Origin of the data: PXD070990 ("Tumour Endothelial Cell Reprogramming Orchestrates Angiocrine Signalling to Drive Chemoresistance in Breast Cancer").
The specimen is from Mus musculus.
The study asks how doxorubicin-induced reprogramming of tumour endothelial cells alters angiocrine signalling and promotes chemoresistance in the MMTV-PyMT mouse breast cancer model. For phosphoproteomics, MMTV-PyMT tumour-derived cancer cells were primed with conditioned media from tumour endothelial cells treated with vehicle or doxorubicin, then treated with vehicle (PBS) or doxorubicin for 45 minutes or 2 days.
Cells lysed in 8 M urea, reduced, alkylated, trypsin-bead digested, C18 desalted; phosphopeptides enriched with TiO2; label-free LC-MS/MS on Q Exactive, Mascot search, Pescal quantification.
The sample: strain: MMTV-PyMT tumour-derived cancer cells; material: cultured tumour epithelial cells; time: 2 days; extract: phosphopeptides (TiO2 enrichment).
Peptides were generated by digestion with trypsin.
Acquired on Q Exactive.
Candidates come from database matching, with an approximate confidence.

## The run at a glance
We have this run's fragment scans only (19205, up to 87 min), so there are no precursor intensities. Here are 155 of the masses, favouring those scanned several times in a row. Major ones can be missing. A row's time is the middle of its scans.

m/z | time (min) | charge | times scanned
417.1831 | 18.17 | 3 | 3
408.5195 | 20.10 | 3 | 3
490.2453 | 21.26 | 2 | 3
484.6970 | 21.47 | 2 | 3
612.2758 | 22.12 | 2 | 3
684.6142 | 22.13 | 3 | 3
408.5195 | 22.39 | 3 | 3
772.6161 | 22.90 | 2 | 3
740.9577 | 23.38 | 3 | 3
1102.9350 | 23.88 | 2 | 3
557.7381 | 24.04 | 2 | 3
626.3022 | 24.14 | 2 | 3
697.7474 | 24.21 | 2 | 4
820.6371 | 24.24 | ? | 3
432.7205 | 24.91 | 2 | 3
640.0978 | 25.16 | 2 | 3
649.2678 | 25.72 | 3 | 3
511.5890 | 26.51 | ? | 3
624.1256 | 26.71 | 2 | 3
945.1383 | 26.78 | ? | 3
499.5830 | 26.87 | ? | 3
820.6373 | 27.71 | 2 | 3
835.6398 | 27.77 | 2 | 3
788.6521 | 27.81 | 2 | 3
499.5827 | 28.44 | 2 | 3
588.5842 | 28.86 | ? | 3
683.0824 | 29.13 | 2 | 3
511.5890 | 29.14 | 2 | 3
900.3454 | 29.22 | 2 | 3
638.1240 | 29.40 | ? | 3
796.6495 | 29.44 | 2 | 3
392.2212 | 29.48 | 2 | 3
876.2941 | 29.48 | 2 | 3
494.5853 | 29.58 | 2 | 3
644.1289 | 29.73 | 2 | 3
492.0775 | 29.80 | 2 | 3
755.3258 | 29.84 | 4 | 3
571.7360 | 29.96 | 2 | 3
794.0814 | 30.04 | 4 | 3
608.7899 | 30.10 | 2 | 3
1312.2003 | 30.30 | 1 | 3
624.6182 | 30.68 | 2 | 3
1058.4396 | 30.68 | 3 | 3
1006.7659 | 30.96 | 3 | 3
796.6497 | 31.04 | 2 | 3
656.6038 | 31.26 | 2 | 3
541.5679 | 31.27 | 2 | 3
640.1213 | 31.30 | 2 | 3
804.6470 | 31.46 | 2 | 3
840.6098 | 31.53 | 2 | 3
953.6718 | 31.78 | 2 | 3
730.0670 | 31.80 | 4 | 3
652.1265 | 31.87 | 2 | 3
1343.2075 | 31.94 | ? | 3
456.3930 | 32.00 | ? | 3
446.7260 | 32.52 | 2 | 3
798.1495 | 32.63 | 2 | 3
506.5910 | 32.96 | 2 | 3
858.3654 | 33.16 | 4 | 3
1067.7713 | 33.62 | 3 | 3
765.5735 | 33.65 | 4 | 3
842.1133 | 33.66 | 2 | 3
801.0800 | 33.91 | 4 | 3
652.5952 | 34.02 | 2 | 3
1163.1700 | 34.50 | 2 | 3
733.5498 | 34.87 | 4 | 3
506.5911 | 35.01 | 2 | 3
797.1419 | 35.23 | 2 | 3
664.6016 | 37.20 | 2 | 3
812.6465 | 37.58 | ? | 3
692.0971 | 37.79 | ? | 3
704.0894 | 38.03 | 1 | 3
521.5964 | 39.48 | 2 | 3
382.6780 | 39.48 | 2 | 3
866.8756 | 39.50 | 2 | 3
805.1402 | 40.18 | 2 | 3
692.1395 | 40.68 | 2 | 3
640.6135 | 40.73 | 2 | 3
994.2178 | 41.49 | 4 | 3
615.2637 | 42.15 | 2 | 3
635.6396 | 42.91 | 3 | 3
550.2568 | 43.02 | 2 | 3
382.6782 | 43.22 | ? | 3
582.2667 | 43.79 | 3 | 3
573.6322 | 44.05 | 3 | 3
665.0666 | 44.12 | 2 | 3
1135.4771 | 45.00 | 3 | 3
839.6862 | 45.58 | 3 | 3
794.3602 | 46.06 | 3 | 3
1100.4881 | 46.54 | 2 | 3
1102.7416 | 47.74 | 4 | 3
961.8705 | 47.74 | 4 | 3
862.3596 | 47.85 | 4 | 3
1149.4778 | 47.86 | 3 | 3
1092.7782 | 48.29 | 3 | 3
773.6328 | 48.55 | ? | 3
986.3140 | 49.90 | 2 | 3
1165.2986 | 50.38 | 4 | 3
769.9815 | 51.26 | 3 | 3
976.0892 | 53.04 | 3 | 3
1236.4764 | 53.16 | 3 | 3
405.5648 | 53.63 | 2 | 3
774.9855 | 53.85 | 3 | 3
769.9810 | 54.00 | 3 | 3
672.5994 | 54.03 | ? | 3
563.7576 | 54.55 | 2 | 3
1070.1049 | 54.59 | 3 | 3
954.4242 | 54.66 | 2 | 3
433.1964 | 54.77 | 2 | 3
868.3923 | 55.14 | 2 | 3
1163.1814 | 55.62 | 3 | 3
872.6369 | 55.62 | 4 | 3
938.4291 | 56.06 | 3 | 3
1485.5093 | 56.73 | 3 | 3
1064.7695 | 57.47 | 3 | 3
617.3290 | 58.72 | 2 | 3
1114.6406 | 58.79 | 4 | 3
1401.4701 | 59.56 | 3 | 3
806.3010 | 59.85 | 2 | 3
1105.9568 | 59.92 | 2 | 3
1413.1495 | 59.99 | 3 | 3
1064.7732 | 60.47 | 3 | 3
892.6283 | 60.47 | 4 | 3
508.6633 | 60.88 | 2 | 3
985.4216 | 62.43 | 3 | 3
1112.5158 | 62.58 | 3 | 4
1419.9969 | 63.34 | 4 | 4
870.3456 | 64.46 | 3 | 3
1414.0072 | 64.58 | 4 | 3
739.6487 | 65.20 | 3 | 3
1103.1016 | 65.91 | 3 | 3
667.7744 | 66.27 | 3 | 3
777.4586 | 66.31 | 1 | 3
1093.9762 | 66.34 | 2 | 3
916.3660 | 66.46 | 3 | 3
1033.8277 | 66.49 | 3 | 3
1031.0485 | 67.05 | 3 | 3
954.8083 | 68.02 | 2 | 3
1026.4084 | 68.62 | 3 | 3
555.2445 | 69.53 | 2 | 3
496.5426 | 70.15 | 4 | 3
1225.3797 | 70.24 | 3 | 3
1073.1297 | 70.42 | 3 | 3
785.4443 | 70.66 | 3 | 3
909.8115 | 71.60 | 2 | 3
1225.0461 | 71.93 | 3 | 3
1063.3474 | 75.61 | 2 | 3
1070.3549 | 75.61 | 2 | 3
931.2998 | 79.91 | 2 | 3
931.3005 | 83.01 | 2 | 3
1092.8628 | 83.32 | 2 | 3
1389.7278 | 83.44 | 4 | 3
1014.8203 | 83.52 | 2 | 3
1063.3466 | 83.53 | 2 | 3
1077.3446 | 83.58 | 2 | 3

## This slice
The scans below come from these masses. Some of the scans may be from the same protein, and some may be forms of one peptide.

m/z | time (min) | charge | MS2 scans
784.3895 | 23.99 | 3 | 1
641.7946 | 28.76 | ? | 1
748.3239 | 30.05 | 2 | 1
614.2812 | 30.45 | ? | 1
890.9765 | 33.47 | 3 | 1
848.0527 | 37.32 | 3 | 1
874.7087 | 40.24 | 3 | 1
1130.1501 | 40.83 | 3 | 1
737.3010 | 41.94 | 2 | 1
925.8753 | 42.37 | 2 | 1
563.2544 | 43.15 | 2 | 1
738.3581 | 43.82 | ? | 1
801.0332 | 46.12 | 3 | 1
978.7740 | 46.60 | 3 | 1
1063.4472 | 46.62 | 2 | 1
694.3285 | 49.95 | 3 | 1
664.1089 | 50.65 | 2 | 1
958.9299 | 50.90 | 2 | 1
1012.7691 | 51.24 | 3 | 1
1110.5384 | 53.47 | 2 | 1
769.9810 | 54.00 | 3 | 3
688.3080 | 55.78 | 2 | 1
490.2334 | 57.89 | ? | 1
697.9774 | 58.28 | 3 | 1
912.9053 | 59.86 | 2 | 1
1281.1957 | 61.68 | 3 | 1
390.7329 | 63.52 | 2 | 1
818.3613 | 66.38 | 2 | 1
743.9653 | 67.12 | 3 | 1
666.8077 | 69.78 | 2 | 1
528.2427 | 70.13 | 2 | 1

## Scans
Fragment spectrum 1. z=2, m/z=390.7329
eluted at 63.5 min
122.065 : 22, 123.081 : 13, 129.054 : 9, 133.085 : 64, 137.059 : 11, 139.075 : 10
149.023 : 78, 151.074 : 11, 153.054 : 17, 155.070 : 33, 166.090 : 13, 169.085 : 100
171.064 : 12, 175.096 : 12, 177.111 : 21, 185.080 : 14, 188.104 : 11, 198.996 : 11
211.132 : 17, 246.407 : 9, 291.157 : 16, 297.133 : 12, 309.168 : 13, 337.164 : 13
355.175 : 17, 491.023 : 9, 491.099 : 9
Peak assignments: no assignments
Potential peptides: no peptide assigned

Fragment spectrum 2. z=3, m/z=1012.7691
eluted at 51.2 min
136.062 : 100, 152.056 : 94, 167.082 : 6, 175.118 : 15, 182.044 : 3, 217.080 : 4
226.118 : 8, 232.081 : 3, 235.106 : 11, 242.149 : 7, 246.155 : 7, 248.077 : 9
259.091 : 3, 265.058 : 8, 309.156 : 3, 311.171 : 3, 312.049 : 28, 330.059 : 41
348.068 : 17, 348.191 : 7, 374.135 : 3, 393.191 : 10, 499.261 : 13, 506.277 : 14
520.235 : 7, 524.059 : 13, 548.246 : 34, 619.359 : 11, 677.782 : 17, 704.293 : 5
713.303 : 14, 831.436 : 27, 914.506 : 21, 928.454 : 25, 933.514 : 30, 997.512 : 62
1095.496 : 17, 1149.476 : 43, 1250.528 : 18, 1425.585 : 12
Peak assignments: 175.118: y1 +R; 246.155: y2 +A; 393.191: y3 +M[Oxidation]; 506.277: y4 +L; 619.359: y5 +L; 831.436: y7 +PD; 1095.496: y9 +PS[Phospho]; 548.246: y9^2; 677.782: b13^2; 1425.585: b14 +A; 713.303: b14^2; 997.512: y9-H3PO4; 499.261: y9-H3PO4^2; 704.293: b14-H2O^2; 242.149: int(LAG)
Potential peptides:
1. DM[Oxidation]PHPLAGSSSEEAVGGDSTPS[Phospho]PDLLM[Oxidation]AR (90%)

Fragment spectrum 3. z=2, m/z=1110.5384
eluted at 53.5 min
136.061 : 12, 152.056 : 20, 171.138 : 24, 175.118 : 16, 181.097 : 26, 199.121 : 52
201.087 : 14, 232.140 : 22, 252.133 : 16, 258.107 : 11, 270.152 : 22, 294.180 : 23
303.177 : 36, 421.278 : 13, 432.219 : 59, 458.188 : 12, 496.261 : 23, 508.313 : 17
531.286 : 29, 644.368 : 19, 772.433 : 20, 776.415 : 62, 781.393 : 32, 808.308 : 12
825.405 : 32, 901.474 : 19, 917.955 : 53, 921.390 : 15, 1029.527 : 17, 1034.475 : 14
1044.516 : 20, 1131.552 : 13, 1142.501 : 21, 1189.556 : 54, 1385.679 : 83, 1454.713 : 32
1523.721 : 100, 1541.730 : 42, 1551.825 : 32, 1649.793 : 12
Peak assignments: 175.118: y1 +R; 232.140: y2 +G; 303.177: y3 +A; 432.219: y4 +E; 531.286: y5 +V; 644.368: y6 +L; 772.433: y7 +Q; 901.474: y8 +E; 1029.527: y9 +Q; 1189.556: y10 +C[Carbamidomethyl]; 1385.679: y12 +PV; 1454.713: y13-H3PO4; 1541.730: y14-H3PO4; 258.107: int(EAG)
Potential peptides:
1. VVAPTISS[Phospho]PVC[Carbamidomethyl]QEQLVEAGR (95%)

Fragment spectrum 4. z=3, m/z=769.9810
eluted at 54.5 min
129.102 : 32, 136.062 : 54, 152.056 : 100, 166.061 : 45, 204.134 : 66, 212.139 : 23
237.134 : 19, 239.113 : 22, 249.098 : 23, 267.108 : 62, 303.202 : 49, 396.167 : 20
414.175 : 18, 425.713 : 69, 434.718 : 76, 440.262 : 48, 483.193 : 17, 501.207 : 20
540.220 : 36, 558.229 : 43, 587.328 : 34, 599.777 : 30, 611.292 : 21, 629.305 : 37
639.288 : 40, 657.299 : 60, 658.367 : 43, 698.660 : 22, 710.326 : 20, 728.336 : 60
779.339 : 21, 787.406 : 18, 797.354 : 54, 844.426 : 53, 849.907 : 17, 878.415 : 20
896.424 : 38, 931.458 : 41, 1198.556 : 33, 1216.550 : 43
Peak assignments: no assignments
Potential peptides: no reliable match

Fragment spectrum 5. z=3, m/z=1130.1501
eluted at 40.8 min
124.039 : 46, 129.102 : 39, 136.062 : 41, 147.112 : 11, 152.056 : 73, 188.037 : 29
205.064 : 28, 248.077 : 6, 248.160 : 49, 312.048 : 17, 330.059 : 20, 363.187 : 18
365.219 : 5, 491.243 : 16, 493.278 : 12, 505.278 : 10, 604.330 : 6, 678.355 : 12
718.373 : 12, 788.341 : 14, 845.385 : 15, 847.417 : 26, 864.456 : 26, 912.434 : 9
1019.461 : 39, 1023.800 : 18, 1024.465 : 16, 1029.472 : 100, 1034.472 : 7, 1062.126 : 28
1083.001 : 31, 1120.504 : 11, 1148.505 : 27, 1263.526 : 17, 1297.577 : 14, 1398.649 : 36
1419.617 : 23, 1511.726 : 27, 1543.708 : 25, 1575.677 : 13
Peak assignments: 147.112: y1 +K; 248.160: y2 +T; 363.187: y3 +D; 491.243: y4 +Q; 604.330: y5 +L; 718.373: y6 +N; 847.417: y7 +E; 1019.461: y9 +GD; 1148.505: y10 +E; 1263.526: y11 +D; 1062.126: y30^3; 205.064: b2 +GM[Oxidation]; 129.102: y1-H2O; 1575.677: y14-H3PO4; 788.341: y14-H3PO4^2; 1297.577: y25-H3PO4^2; 1543.708: y30-H3PO4^2; 505.278: b6-CH4SO; 365.219: int(PPGL); 493.278: int(PPGLQ)
Potential peptides:
1. GM[Oxidation]PPGLQGQSVSSGSSEIKS[Phospho]DDEGDENLQDTK (85%)

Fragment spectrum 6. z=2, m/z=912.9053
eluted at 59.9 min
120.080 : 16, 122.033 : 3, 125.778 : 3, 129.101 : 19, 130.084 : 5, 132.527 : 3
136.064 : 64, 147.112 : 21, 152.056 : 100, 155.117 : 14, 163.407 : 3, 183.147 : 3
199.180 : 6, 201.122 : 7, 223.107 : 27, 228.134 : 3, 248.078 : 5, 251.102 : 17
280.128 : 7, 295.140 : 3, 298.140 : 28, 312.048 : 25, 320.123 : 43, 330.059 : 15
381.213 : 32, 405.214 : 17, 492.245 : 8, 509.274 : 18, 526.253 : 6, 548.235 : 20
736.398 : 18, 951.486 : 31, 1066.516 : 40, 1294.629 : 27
Peak assignments: 147.112: y1 +K; 381.213: y3 +SF; 509.274: y4 +Q; 736.398: y6 +NL; 951.486: y8 +SQ; 1066.516: y9 +D; 1294.629: y11 +DL; 251.102: b2 +SY; 129.101: y1-H2O; 130.084: y1-NH3; 492.245: y4-NH3; 320.123: b3-H3PO4; 548.235: b5-H3PO4; 223.107: a2; 228.134: int(NL); 120.080: Imm-F
Potential peptides:
1. SYS[Phospho]LDLDSQNLQSFK (95%)

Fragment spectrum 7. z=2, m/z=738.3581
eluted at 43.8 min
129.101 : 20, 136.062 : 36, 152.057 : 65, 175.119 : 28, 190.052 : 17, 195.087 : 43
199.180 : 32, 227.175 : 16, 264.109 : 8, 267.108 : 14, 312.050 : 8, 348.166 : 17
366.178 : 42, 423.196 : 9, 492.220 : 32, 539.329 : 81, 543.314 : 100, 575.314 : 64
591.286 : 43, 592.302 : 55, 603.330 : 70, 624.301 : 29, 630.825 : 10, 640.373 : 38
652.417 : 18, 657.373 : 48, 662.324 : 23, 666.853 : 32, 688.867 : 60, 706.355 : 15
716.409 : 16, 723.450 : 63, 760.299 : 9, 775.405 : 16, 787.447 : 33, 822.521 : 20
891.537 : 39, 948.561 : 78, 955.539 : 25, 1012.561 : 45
Peak assignments: 175.119: y1 +R; 603.330: y5; 716.409: y6 +L; 787.447: y7 +A; 624.301: y11^2; 366.178: b3 +VEH; 423.196: b4 +G; 760.299: b7 +S[Phospho]VA; 539.329: y5-CH4SO; 652.417: y6-CH4SO; 723.450: y7-CH4SO; 822.521: y8-CH4SO; 955.539: y9-H3PO4; 1012.561: y10-H3PO4; 575.314: y11-H3PO4^2; 592.302: y11-CH4SO^2; 348.166: b3-H2O; 492.220: b5-H3PO4; 591.286: b6-H3PO4; 662.324: b7-H3PO4; 775.405: b8-H3PO4; 706.355: precursor-CH4SO^2
Potential peptides:
1. VEHGS[Phospho]VALPAIM[Oxidation]R (99%)

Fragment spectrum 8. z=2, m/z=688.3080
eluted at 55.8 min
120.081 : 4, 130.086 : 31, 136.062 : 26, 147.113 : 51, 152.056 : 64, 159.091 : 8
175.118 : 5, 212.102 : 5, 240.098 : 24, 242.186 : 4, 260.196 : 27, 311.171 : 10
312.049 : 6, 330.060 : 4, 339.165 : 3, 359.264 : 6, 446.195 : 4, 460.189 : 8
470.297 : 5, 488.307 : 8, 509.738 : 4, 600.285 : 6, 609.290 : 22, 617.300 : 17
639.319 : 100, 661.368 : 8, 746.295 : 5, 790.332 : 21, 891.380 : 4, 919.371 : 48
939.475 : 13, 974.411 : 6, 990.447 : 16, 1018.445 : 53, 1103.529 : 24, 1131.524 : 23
Peak assignments: no assignments
Potential peptides: no confident match

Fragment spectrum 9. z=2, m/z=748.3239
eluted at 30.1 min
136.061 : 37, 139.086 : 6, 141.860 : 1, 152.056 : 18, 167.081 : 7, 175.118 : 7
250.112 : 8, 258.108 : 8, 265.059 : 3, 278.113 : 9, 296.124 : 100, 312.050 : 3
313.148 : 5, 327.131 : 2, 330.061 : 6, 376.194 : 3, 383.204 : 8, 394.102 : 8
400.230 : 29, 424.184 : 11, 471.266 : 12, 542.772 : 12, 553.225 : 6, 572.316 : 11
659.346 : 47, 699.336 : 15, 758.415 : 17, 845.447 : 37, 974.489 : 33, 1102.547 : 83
Peak assignments: 175.118: y1 +R; 400.230: y3 +PQ; 471.266: y4 +A; 572.316: y5 +T; 659.346: y6 +S; 758.415: y7 +V; 845.447: y8 +S; 974.489: y9 +E; 1102.547: y10 +Q; 265.059: b2 +S[Phospho]P; 394.102: b3 +E; 383.204: y3-NH3; 542.772: y10-H2O^2; 167.081: b2-H3PO4; 296.124: b3-H3PO4; 424.184: b4-H3PO4; 553.225: b5-H3PO4; 699.336: precursor-H3PO4^2; 258.108: int(EQ)
Potential peptides:
1. S[Phospho]PEQESVSTAPQR (99%)

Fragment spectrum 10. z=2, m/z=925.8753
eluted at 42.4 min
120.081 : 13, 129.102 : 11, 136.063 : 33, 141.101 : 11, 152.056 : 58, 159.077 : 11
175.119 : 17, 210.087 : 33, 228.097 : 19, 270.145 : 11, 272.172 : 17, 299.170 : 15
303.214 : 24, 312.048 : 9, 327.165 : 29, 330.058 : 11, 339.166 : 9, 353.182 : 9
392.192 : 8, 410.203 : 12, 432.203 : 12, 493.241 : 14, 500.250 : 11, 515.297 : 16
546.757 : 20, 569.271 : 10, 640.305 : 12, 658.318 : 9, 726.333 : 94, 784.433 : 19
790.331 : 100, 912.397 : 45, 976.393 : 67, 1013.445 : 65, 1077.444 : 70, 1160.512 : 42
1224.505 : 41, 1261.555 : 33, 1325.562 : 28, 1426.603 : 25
Peak assignments: 175.119: y1 +R; 272.172: y2 +P; 432.203: y3 +C[Carbamidomethyl]; 790.331: y6 +PNM[Oxidation]; 976.393: y8 +GE; 1077.444: y9 +T; 1224.505: y10 +F; 1325.562: y11 +T; 1426.603: y12 +T; 159.077: b2 +AS; 726.333: y6-CH4SO; 912.397: y8-CH4SO; 1013.445: y9-CH4SO; 1160.512: y10-CH4SO; 1261.555: y11-CH4SO; 228.097: b3-H3PO4; 327.165: b4-H3PO4; 120.081: Imm-F
Potential peptides:
1. ASS[Phospho]VTTFTGEPNM[Oxidation]C[Carbamidomethyl]PR (90%)
2. AS[Phospho]SVTTFTGEPNM[Oxidation]C[Carbamidomethyl]PR (5%)
Too few site-determining ions to place the modification firmly.

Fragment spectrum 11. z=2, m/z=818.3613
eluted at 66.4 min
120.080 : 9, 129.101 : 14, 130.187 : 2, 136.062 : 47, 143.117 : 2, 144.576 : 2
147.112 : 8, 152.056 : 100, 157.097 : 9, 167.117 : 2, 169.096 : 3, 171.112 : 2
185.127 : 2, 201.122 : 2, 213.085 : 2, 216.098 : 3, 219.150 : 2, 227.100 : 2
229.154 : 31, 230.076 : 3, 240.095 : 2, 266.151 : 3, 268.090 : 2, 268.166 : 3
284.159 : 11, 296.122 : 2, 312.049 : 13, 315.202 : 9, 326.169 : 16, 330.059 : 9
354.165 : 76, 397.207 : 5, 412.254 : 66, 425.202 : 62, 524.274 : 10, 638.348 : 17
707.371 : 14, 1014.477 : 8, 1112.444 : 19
Peak assignments: 147.112: y1 +K; 315.202: y3 +PA; 412.254: y4 +P; 638.348: y6 +PE; 1112.444: y9 +FC[Carbamidomethyl]S[Phospho]; 354.165: b3 +[Gln->pyro-Glu]-QEL; 425.202: b4 +A; 524.274: b5 +V; 129.101: y1-H2O; 201.122: y2-NH3; 707.371: y7-H3PO4; 1014.477: y9-H3PO4; 213.085: a2; 326.169: a3; 397.207: a4; 143.117: int(AV-CO); 169.096: int(PA); 171.112: int(AV); 185.127: int(LA); 227.100: int(PE); 266.151: int(PPA); 120.080: Imm-F
Potential peptides:
1. [Gln->pyro-Glu]-QELAVFC[Carbamidomethyl]S[Phospho]PEPPAK (99%)

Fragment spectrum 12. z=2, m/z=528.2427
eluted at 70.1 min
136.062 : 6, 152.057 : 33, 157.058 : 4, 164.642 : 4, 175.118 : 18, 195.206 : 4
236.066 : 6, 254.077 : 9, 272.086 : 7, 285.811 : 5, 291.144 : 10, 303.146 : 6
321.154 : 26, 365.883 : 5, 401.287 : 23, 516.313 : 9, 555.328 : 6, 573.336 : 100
Peak assignments: 175.118: y1 +R; 401.287: y3 +II; 516.313: y4 +D; 573.336: y5 +G; 555.328: y5-H2O; 157.058: b2-H3PO4
Potential peptides:
1. SS[Phospho]LDGDIIR (60%)
2. S[Phospho]SLDGDIIR (35%)
Too few site-determining ions to place the modification firmly.

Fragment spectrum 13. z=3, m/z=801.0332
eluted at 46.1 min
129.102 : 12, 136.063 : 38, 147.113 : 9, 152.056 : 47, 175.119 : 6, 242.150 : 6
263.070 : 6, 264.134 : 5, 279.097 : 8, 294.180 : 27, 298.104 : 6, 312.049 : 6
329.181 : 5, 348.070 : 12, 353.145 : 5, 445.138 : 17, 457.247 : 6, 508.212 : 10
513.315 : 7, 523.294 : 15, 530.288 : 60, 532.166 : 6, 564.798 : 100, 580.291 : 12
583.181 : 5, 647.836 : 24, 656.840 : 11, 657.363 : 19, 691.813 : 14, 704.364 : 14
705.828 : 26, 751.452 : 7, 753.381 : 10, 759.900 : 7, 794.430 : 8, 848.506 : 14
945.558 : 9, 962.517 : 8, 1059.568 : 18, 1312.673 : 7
Peak assignments: 175.119: y1 +R; 513.315: y4 +PQL; 657.363: y6 +GS; 329.181: y6^2; 794.430: y7 +H; 962.517: y9 +PA; 1059.568: y10 +P; 530.288: y10^2; 705.828: y13^2 +PSS[Phospho]; 564.798: y11-H3PO4^2; 1312.673: y13-H3PO4; 656.840: y13-H3PO4^2; 298.104: b3-H2O; 445.138: b4-H2O; 532.166: b5-H2O; 242.150: int(IQ); 263.070: int(DM[Oxidation])
Potential peptides:
1. EADM[Oxidation]SSIQIPSS[Phospho]PPAHGSPQLR (80%)
2. EADM[Oxidation]SSIQIPS[Phospho]SPPAHGSPQLR (10%)
Too few site-determining ions to place the modification firmly.

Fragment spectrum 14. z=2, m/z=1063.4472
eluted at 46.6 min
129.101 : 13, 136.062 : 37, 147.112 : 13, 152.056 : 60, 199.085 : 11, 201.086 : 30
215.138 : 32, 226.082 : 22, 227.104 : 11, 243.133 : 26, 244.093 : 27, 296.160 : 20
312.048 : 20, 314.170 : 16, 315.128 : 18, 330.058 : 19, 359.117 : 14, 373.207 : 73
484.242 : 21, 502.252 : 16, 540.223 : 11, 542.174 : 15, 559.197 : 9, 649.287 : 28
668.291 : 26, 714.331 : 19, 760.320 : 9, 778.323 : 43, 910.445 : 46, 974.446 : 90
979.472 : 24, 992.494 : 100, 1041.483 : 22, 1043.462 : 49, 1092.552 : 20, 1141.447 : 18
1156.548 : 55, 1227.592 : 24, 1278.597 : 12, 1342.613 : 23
Peak assignments: no assignments
Potential peptides: not identified

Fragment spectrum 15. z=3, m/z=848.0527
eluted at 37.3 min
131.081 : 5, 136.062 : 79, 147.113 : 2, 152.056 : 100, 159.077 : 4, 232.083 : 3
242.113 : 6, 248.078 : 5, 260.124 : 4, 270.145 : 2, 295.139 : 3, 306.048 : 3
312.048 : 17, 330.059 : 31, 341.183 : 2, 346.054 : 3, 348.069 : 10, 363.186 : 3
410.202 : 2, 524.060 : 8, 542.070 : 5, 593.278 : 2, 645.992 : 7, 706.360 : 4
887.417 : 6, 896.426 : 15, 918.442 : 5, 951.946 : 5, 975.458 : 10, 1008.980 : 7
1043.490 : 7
Peak assignments: 147.113: y1 +K; 363.186: y3 +SE; 593.278: y5 +TE; 706.360: y6 +L; 918.442: y8 +PD; 975.458: y9 +G; 896.426: y17^2; 1008.980: y19^2 +PQ; 159.077: b2 +SA; 260.124: b3 +T; 887.417: y17-H2O^2; 951.946: y18-NH3^2; 1043.490: y20-H3PO4^2; 242.113: b3-H2O; 341.183: b4-H2O; 131.081: a2; 410.202: int(PQPS)
Potential peptides:
1. SATVS[Phospho]PQPSHHSLSAGPDLTESEK (85%)

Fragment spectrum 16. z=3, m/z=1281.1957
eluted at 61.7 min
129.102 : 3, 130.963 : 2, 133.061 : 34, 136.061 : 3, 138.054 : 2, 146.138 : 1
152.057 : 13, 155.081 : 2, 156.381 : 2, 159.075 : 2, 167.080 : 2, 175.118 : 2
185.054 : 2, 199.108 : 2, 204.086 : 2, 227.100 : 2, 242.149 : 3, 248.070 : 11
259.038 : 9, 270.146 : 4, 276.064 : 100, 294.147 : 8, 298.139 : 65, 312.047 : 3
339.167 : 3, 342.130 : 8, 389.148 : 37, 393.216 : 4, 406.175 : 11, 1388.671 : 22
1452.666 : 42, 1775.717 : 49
Peak assignments: 294.147: y2 +M[Oxidation]K; 393.216: y3 +V; 1452.666: y12; 276.064: b2 +DC[Carbamidomethyl]; 389.148: b3 +L; 129.102: y1-H2O; 1388.671: y12-CH4SO; 248.070: a2; 199.108: int(TP); 227.100: int(PE); 242.149: int(LQ); 342.130: int(PED)
Potential peptides:
1. DC[Carbamidomethyl]LQPEDYDTS[Phospho]LQEENDRTPPPDDIFYDVM[Oxidation]K (20%)
2. DC[Carbamidomethyl]LQPEDYDTSLQEENDRT[Phospho]PPPDDIFYDVM[Oxidation]K (20%)
3. DC[Carbamidomethyl]LQPEDYDT[Phospho]SLQEENDRTPPPDDIFYDVM[Oxidation]K (10%)
4. DC[Carbamidomethyl]LQPEDY[Phospho]DTSLQEENDRTPPPDDIFYDVM[Oxidation]K (10%)
Too few site-determining ions to place the modification firmly.

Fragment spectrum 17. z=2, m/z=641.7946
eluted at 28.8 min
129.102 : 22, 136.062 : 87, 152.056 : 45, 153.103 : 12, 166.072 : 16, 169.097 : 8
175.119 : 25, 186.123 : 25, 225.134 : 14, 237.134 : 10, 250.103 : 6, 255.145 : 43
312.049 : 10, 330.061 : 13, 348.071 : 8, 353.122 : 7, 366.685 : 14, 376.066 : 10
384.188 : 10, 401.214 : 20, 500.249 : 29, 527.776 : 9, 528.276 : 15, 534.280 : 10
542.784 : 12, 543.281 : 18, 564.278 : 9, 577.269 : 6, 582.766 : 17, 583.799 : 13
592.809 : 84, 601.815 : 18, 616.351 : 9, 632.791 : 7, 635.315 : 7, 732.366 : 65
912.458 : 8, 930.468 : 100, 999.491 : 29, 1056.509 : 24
Peak assignments: 175.119: y1 +R; 401.214: y3 +PE; 564.278: y4 +Y; 635.315: y5 +A; 732.366: y6 +P; 366.685: y6^2; 930.468: y8 +PT; 186.123: b2 +KG; 353.122: b3 +S[Phospho]; 384.188: y3-NH3; 912.458: y8-H2O; 999.491: y9-H3PO4; 500.249: y9-H3PO4^2; 1056.509: y10-H3PO4; 169.097: b2-NH3; 255.145: b3-H3PO4; 592.809: precursor-H3PO4^2; 632.791: precursor-H2O^2
Potential peptides:
1. KGS[Phospho]PTPAYPER (99%)

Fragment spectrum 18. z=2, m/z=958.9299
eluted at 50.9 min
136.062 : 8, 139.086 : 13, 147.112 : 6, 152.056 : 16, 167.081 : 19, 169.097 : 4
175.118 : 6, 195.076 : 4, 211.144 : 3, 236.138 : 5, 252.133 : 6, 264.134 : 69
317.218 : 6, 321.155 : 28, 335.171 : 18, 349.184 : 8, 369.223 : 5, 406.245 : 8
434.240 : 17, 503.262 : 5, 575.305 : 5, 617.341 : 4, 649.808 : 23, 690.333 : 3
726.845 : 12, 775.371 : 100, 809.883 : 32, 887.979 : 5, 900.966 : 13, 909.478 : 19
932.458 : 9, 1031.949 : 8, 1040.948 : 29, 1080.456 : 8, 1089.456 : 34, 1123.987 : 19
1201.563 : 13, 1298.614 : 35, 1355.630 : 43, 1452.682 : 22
Peak assignments: 147.112: y1 +K; 317.218: y3 +GL; 575.305: y5 +EE; 690.333: y6 +D; 932.458: y8 +LE; 1201.563: y11 +PGD; 1298.614: y12 +P; 649.808: y12^2; 1355.630: y13 +G; 1452.682: y14 +P; 726.845: y14^2; 775.371: y15^2 +P; 809.883: y16-H3PO4^2; 252.133: int(PPG); 349.184: int(PPGP); 503.262: int(PPGPPG)
Potential peptides:
1. ISS[Phospho]PPGPPGDLEDEEGLK (95%)

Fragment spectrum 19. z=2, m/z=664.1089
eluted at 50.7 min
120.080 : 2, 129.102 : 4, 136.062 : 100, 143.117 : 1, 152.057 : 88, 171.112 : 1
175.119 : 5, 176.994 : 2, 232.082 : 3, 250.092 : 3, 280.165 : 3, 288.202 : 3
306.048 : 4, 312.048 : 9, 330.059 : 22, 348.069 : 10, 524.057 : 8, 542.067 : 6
Peak assignments: no assignments
Potential peptides: no confident match

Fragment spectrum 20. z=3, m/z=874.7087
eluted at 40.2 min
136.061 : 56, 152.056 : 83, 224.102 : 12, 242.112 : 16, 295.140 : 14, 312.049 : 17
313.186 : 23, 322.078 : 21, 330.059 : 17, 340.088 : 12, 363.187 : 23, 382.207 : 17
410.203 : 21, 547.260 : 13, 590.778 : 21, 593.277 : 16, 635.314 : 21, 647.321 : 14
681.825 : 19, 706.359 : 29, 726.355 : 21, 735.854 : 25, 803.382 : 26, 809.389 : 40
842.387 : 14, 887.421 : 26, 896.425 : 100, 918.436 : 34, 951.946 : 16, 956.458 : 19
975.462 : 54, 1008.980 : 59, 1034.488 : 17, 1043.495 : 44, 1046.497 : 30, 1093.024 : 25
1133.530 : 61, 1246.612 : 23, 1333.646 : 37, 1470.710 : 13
Relative to scan 15, the neutral mass is about 79.97 Da heavier. Shared peaks include scan 15's y3, y5, y6, y8, y9, y17^2 and y19^2. Moved by the same mass: scan 15's b3 to 340.088.
Peak assignments: 363.187: y3 +SEK; 593.277: y5 +TE; 706.359: y6 +L; 918.436: y8 +PD; 975.462: y9 +G; 1046.497: y10 +A; 1133.530: y11 +S; 1246.612: y12 +L; 1333.646: y13 +S; 1470.710: y14 +H; 735.854: y14^2; 896.425: y17^2 +PSH; 1008.980: y19^2 +PQ; 340.088: b3 +S[Phospho]AT; 803.382: y7-H2O; 887.421: y17-H2O^2; 951.946: y18-NH3^2; 1043.495: y20-H3PO4^2; 1093.024: y21-H3PO4^2; 242.112: b3-H3PO4; 322.078: b3-H2O; 410.203: int(PQPS); 547.260: int(PQPSH)
Potential peptides:
1. S[Phospho]ATVS[Phospho]PQPSHHSLSAGPDLTESEK (95%)

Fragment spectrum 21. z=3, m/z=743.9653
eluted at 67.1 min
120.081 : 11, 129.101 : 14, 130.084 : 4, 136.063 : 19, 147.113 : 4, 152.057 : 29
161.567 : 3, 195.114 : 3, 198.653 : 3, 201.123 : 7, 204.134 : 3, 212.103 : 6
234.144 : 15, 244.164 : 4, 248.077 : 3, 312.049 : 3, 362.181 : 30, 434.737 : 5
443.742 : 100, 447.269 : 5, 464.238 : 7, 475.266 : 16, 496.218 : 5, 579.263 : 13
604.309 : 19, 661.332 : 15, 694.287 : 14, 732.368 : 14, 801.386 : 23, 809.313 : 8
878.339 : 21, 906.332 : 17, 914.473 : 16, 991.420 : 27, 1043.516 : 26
Peak assignments: 147.113: y1 +K; 234.144: y2 +S; 464.238: y4 +TE; 579.263: y5 +D; 694.287: y6 +D; 809.313: y7 +D; 362.181: b3 +[Gln->pyro-Glu]-QLH; 475.266: b4 +I; 604.309: b5 +E; 661.332: b6 +G; 732.368: b7 +A; 129.101: y1-H2O; 130.084: y1-NH3; 878.339: y8-H3PO4; 991.420: y9-H3PO4; 496.218: y9-H3PO4^2; 801.386: b8-H3PO4; 914.473: b9-H3PO4; 1043.516: b10-H3PO4; 447.269: a4
Potential peptides:
1. [Gln->pyro-Glu]-QLHIEGAS[Phospho]LELS[Phospho]DDDTESK (99%)

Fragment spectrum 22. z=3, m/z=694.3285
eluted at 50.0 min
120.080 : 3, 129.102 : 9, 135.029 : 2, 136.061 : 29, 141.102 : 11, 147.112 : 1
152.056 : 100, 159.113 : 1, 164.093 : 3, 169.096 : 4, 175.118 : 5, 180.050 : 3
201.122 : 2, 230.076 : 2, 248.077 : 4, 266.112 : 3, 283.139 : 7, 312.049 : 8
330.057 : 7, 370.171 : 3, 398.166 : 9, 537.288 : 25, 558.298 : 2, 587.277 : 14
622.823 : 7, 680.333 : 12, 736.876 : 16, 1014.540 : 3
Peak assignments: 175.118: y1 +R; 537.288: y5; 1014.540: y9; 558.298: y10^2 +T; 622.823: y11^2 +E; 680.333: y12^2 +D; 736.876: y13^2 +L; 169.096: b2-H3PO4; 283.139: b3-H3PO4; 398.166: b4-H3PO4; 120.080: Imm-F
Potential peptides:
1. S[Phospho]VNDLLDETTTFKPGHAR (99%)

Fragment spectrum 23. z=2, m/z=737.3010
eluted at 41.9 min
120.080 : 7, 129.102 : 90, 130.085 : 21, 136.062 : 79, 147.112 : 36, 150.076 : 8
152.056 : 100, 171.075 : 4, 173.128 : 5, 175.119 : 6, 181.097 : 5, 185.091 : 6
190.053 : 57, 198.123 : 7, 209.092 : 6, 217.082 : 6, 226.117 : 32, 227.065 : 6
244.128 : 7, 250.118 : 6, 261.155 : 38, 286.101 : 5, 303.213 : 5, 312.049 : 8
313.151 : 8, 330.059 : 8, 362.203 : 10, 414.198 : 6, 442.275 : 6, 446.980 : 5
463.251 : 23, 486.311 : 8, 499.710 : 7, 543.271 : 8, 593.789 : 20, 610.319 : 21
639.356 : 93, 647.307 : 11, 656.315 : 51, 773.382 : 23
Peak assignments: 147.112: y1 +K; 261.155: y2 +N; 362.203: y3 +T; 463.251: y4 +T; 610.319: y5 +F; 773.382: y6 +Y; 190.053: b1 +[Acetyl]-M[Oxidation]; 129.102: y1-H2O; 130.085: y1-NH3; 244.128: y2-NH3; 543.271: y9-H3PO4^2; 593.789: y10-H3PO4^2; 120.080: Imm-F
Potential peptides:
1. [Acetyl]-M[Oxidation]TDS[Phospho]KYFTTNK (90%)
2. [Acetyl]-M[Oxidation]T[Phospho]DSKYFTTNK (5%)
Too few site-determining ions to place the modification firmly.

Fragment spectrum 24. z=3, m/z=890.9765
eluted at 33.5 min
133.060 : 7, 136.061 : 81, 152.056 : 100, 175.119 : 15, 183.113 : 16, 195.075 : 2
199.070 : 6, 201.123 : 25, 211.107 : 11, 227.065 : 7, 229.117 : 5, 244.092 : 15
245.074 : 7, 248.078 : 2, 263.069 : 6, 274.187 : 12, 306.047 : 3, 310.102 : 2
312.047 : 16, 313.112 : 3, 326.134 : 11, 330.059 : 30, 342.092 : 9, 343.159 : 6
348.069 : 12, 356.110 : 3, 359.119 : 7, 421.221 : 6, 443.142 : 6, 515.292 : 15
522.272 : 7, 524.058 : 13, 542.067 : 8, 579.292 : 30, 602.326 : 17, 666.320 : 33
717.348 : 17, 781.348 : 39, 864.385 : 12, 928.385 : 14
Peak assignments: 175.119: y1 +R; 274.187: y2 +V; 421.221: y3 +M[Oxidation]; 522.272: y4 +T; 579.292: y5 +G; 666.320: y6 +S; 781.348: y7 +D; 928.385: y8 +M[Oxidation]; 229.117: b2 +EV; 515.292: y5-CH4SO; 602.326: y6-CH4SO; 717.348: y7-CH4SO; 864.385: y8-CH4SO; 211.107: b2-H2O; 326.134: b3-H2O; 201.123: a2; 343.159: int(VDQ); 359.119: int(DQD)
Potential peptides:
1. EVDQDDEENS[Phospho]EEDEM[Oxidation]DSGTM[Oxidation]VR (90%)

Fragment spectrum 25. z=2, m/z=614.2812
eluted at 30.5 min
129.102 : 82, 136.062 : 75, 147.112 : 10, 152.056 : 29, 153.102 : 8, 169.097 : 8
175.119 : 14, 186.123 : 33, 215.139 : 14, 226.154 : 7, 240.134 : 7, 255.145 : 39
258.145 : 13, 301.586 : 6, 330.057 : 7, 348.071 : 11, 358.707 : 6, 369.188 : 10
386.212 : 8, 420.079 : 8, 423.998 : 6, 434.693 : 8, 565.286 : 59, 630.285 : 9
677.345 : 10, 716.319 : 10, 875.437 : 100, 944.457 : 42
Peak assignments: 175.119: y1 +R; 386.212: y3 +PN; 677.345: y6 +SGF; 875.437: y8 +PT; 186.123: b2 +KG; 369.188: y3-NH3; 944.457: y9-H3PO4; 169.097: b2-NH3; 255.145: b3-H3PO4; 565.286: precursor-H3PO4^2
Potential peptides:
1. KGS[Phospho]PTSGFPNR (99%)

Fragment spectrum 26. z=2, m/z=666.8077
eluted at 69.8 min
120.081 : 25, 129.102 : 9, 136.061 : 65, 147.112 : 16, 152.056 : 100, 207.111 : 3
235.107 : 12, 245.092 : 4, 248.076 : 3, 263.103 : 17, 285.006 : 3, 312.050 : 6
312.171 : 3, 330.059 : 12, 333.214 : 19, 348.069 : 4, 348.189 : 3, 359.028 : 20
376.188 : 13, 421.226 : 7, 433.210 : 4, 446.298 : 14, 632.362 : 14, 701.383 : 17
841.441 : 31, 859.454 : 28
Peak assignments: no assignments
Potential peptides: no peptide assigned

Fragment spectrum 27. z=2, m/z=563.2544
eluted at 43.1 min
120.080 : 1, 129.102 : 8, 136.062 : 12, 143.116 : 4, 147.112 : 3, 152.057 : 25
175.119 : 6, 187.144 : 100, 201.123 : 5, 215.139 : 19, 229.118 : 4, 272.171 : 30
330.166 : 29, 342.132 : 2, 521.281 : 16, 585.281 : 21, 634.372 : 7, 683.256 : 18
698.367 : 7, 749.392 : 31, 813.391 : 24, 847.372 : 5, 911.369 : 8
Peak assignments: no assignments
Potential peptides: no reliable match

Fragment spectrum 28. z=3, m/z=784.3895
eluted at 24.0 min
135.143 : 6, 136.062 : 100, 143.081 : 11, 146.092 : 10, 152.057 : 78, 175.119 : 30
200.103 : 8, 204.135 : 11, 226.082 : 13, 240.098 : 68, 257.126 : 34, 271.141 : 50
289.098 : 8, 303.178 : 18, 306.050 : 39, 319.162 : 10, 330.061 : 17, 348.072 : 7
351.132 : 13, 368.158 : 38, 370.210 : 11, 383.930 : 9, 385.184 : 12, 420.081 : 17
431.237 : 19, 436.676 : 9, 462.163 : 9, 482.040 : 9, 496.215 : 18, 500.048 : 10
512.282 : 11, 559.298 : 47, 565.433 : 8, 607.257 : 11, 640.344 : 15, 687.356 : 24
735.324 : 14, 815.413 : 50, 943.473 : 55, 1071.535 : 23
Peak assignments: 175.119: y1 +R; 303.178: y2 +Q; 431.237: y3 +Q; 559.298: y4 +Q; 687.356: y5 +Q; 815.413: y6 +Q; 943.473: y7 +Q; 1071.535: y8 +Q; 143.081: b2 +AA; 271.141: b3 +Q; 512.282: b5 +LQ; 640.344: b6 +Q; 370.210: int(QLQ); 385.184: int(QQQ)
Potential peptides:
1. AAQLQQQQQQQQQQQQQQR (99%)

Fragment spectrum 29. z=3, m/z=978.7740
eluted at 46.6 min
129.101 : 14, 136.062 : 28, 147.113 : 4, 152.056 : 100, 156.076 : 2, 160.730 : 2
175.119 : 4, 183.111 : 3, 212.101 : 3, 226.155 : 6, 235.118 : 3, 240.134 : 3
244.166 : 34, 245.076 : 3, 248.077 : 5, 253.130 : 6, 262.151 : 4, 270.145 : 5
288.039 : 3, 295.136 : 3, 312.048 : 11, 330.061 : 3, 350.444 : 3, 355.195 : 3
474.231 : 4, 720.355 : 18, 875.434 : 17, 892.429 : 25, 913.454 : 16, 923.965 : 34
Peak assignments: 147.113: y1 +K; 244.166: y2 +P; 720.355: y6; 875.434: y16^2; 923.965: y17^2 +P; 129.101: y1-H2O; 226.155: y2-H2O; 355.195: y3-H2O; 183.111: b2-H2O; 270.145: b3-H3PO4
Potential peptides:
1. SLS[Phospho]PQGRDS[Phospho]PPPEGLGTHQLPYSEPK (35%)
2. S[Phospho]LSPQGRDS[Phospho]PPPEGLGTHQLPYSEPK (20%)
Too few site-determining ions to place the modification firmly.

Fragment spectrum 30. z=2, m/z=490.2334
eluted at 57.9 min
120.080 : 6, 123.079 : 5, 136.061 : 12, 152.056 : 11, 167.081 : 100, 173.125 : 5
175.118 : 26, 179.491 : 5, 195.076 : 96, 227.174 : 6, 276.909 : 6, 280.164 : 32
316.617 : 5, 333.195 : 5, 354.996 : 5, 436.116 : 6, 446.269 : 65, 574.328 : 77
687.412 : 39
Peak assignments: 175.118: y1 +R; 446.269: y4 +SAI; 574.328: y5 +Q; 687.412: y6 +L; 195.076: b2-H3PO4
Potential peptides:
1. [Gln->pyro-Glu]-QT[Phospho]LQSAIR (80%)

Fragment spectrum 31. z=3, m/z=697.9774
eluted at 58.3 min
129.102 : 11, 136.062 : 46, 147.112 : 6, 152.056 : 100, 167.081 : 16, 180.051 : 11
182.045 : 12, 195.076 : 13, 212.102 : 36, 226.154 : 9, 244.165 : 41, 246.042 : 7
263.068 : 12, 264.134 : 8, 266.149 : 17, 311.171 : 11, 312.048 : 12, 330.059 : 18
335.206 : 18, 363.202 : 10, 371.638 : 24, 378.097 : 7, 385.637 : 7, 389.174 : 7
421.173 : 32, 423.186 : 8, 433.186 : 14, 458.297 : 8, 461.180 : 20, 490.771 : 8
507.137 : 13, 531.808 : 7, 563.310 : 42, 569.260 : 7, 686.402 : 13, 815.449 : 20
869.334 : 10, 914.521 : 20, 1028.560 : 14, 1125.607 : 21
Peak assignments: 147.112: y1 +K; 244.165: y2 +P; 458.297: y4 +TL; 686.402: y6 +EV; 815.449: y7 +E; 914.521: y8 +V; 1028.560: y9 +N; 1125.607: y10 +P; 563.310: y10^2; 263.068: b2 +DM[Oxidation]; 378.097: b3 +D; 507.137: b4 +E; 129.102: y1-H2O; 226.154: y2-H2O; 869.334: b8-H3PO4; 311.171: int(VPN); 461.180: int(PS[Phospho]PV)
Potential peptides:
1. DM[Oxidation]DEPS[Phospho]PVPNVEEVTLPK (99%)

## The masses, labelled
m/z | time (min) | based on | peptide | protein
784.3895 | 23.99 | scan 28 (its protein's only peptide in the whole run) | AAQLQQQQQQQQQQQQQQR | Shroom4 (rests on one peptide)
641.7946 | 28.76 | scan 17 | KGS[Phospho]PTPAYPER | Fam83h
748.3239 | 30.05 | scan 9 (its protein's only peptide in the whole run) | S[Phospho]PEQESVSTAPQR | Spart (rests on one peptide)
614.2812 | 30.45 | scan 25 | KGS[Phospho]PTSGFPNR | Fam83h
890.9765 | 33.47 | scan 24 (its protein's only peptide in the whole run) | EVDQDDEENS[Phospho]EEDEM[Oxidation]DSGTM[Oxidation]VR | Stk4 (rests on one peptide)
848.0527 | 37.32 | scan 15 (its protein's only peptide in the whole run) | SATVS[Phospho]PQPSHHSLSAGPDLTESEK | Sorbs1 (rests on one peptide)
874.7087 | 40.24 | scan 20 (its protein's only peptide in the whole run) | S[Phospho]ATVS[Phospho]PQPSHHSLSAGPDLTESEK | Sorbs1 (rests on one peptide)
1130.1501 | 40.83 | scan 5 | GM[Oxidation]PPGLQGQSVSSGSSEIKS[Phospho]DDEGDENLQDTK | Tcf4
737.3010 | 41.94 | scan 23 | [Acetyl]-M[Oxidation]TDS[Phospho]KYFTTNK (site uncertain) | Ap2b1
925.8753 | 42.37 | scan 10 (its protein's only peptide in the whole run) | ASS[Phospho]VTTFTGEPNM[Oxidation]C[Carbamidomethyl]PR (site uncertain) | Crip2 (rests on one peptide)
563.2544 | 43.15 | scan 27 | not assigned | -
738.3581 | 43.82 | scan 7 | VEHGS[Phospho]VALPAIM[Oxidation]R | Tln1
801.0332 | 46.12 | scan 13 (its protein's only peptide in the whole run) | EADM[Oxidation]SSIQIPSS[Phospho]PPAHGSPQLR (site uncertain) | Ppp6r1 (rests on one peptide)
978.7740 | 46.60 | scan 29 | SLS[Phospho]PQGRDS[Phospho]PPPEGLGTHQLPYSEPK (only a guess) | Fam83h, if the peptide is right
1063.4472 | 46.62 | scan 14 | not assigned | -
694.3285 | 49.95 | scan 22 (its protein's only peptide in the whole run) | S[Phospho]VNDLLDETTTFKPGHAR | Plekhm3 (rests on one peptide)
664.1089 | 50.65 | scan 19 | not assigned | -
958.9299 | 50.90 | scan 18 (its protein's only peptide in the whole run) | ISS[Phospho]PPGPPGDLEDEEGLK | Gigyf1 (rests on one peptide)
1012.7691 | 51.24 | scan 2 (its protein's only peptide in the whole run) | DM[Oxidation]PHPLAGSSSEEAVGGDSTPS[Phospho]PDLLM[Oxidation]AR | Snx30 (rests on one peptide)
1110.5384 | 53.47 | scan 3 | VVAPTISS[Phospho]PVC[Carbamidomethyl]QEQLVEAGR | Tln1
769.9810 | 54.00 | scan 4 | not assigned | -
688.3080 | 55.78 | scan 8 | not assigned | -
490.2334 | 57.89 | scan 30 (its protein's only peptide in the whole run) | [Gln->pyro-Glu]-QT[Phospho]LQSAIR (uncertain) | Ppp3cb, if the peptide is right (rests on one peptide)
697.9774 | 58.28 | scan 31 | DM[Oxidation]DEPS[Phospho]PVPNVEEVTLPK | Smarcc2
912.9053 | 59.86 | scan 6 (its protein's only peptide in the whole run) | SYS[Phospho]LDLDSQNLQSFK | Sytl5 (rests on one peptide)
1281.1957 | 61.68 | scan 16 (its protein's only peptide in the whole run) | DC[Carbamidomethyl]LQPEDYDTS[Phospho]LQEENDRTPPPDDIFYDVM[Oxidation]K (only a guess) | Dst, if the peptide is right (rests on one peptide)
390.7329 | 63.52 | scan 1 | not assigned | -
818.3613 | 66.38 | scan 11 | [Gln->pyro-Glu]-QELAVFC[Carbamidomethyl]S[Phospho]PEPPAK | Tln1
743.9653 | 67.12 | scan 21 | [Gln->pyro-Glu]-QLHIEGAS[Phospho]LELS[Phospho]DDDTESK | Myh10
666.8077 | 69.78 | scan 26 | not assigned | -
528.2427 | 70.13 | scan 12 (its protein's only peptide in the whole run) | SS[Phospho]LDGDIIR (site uncertain) | Lnpep (rests on one peptide)

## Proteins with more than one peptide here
- Scans 3, 7 and 11: 3 peptides of Talin-1 (Tln1, P26039). These scans cover residues 442-454, 722-741 and 2155-2168 of its 2541 residues.
- Scans 17 and 25: 2 peptides of Protein FAM83H (Fam83h, Q148V8). These scans cover residues 869-879 and 913-923 of its 1209 residues. Scan 29 may belong here too.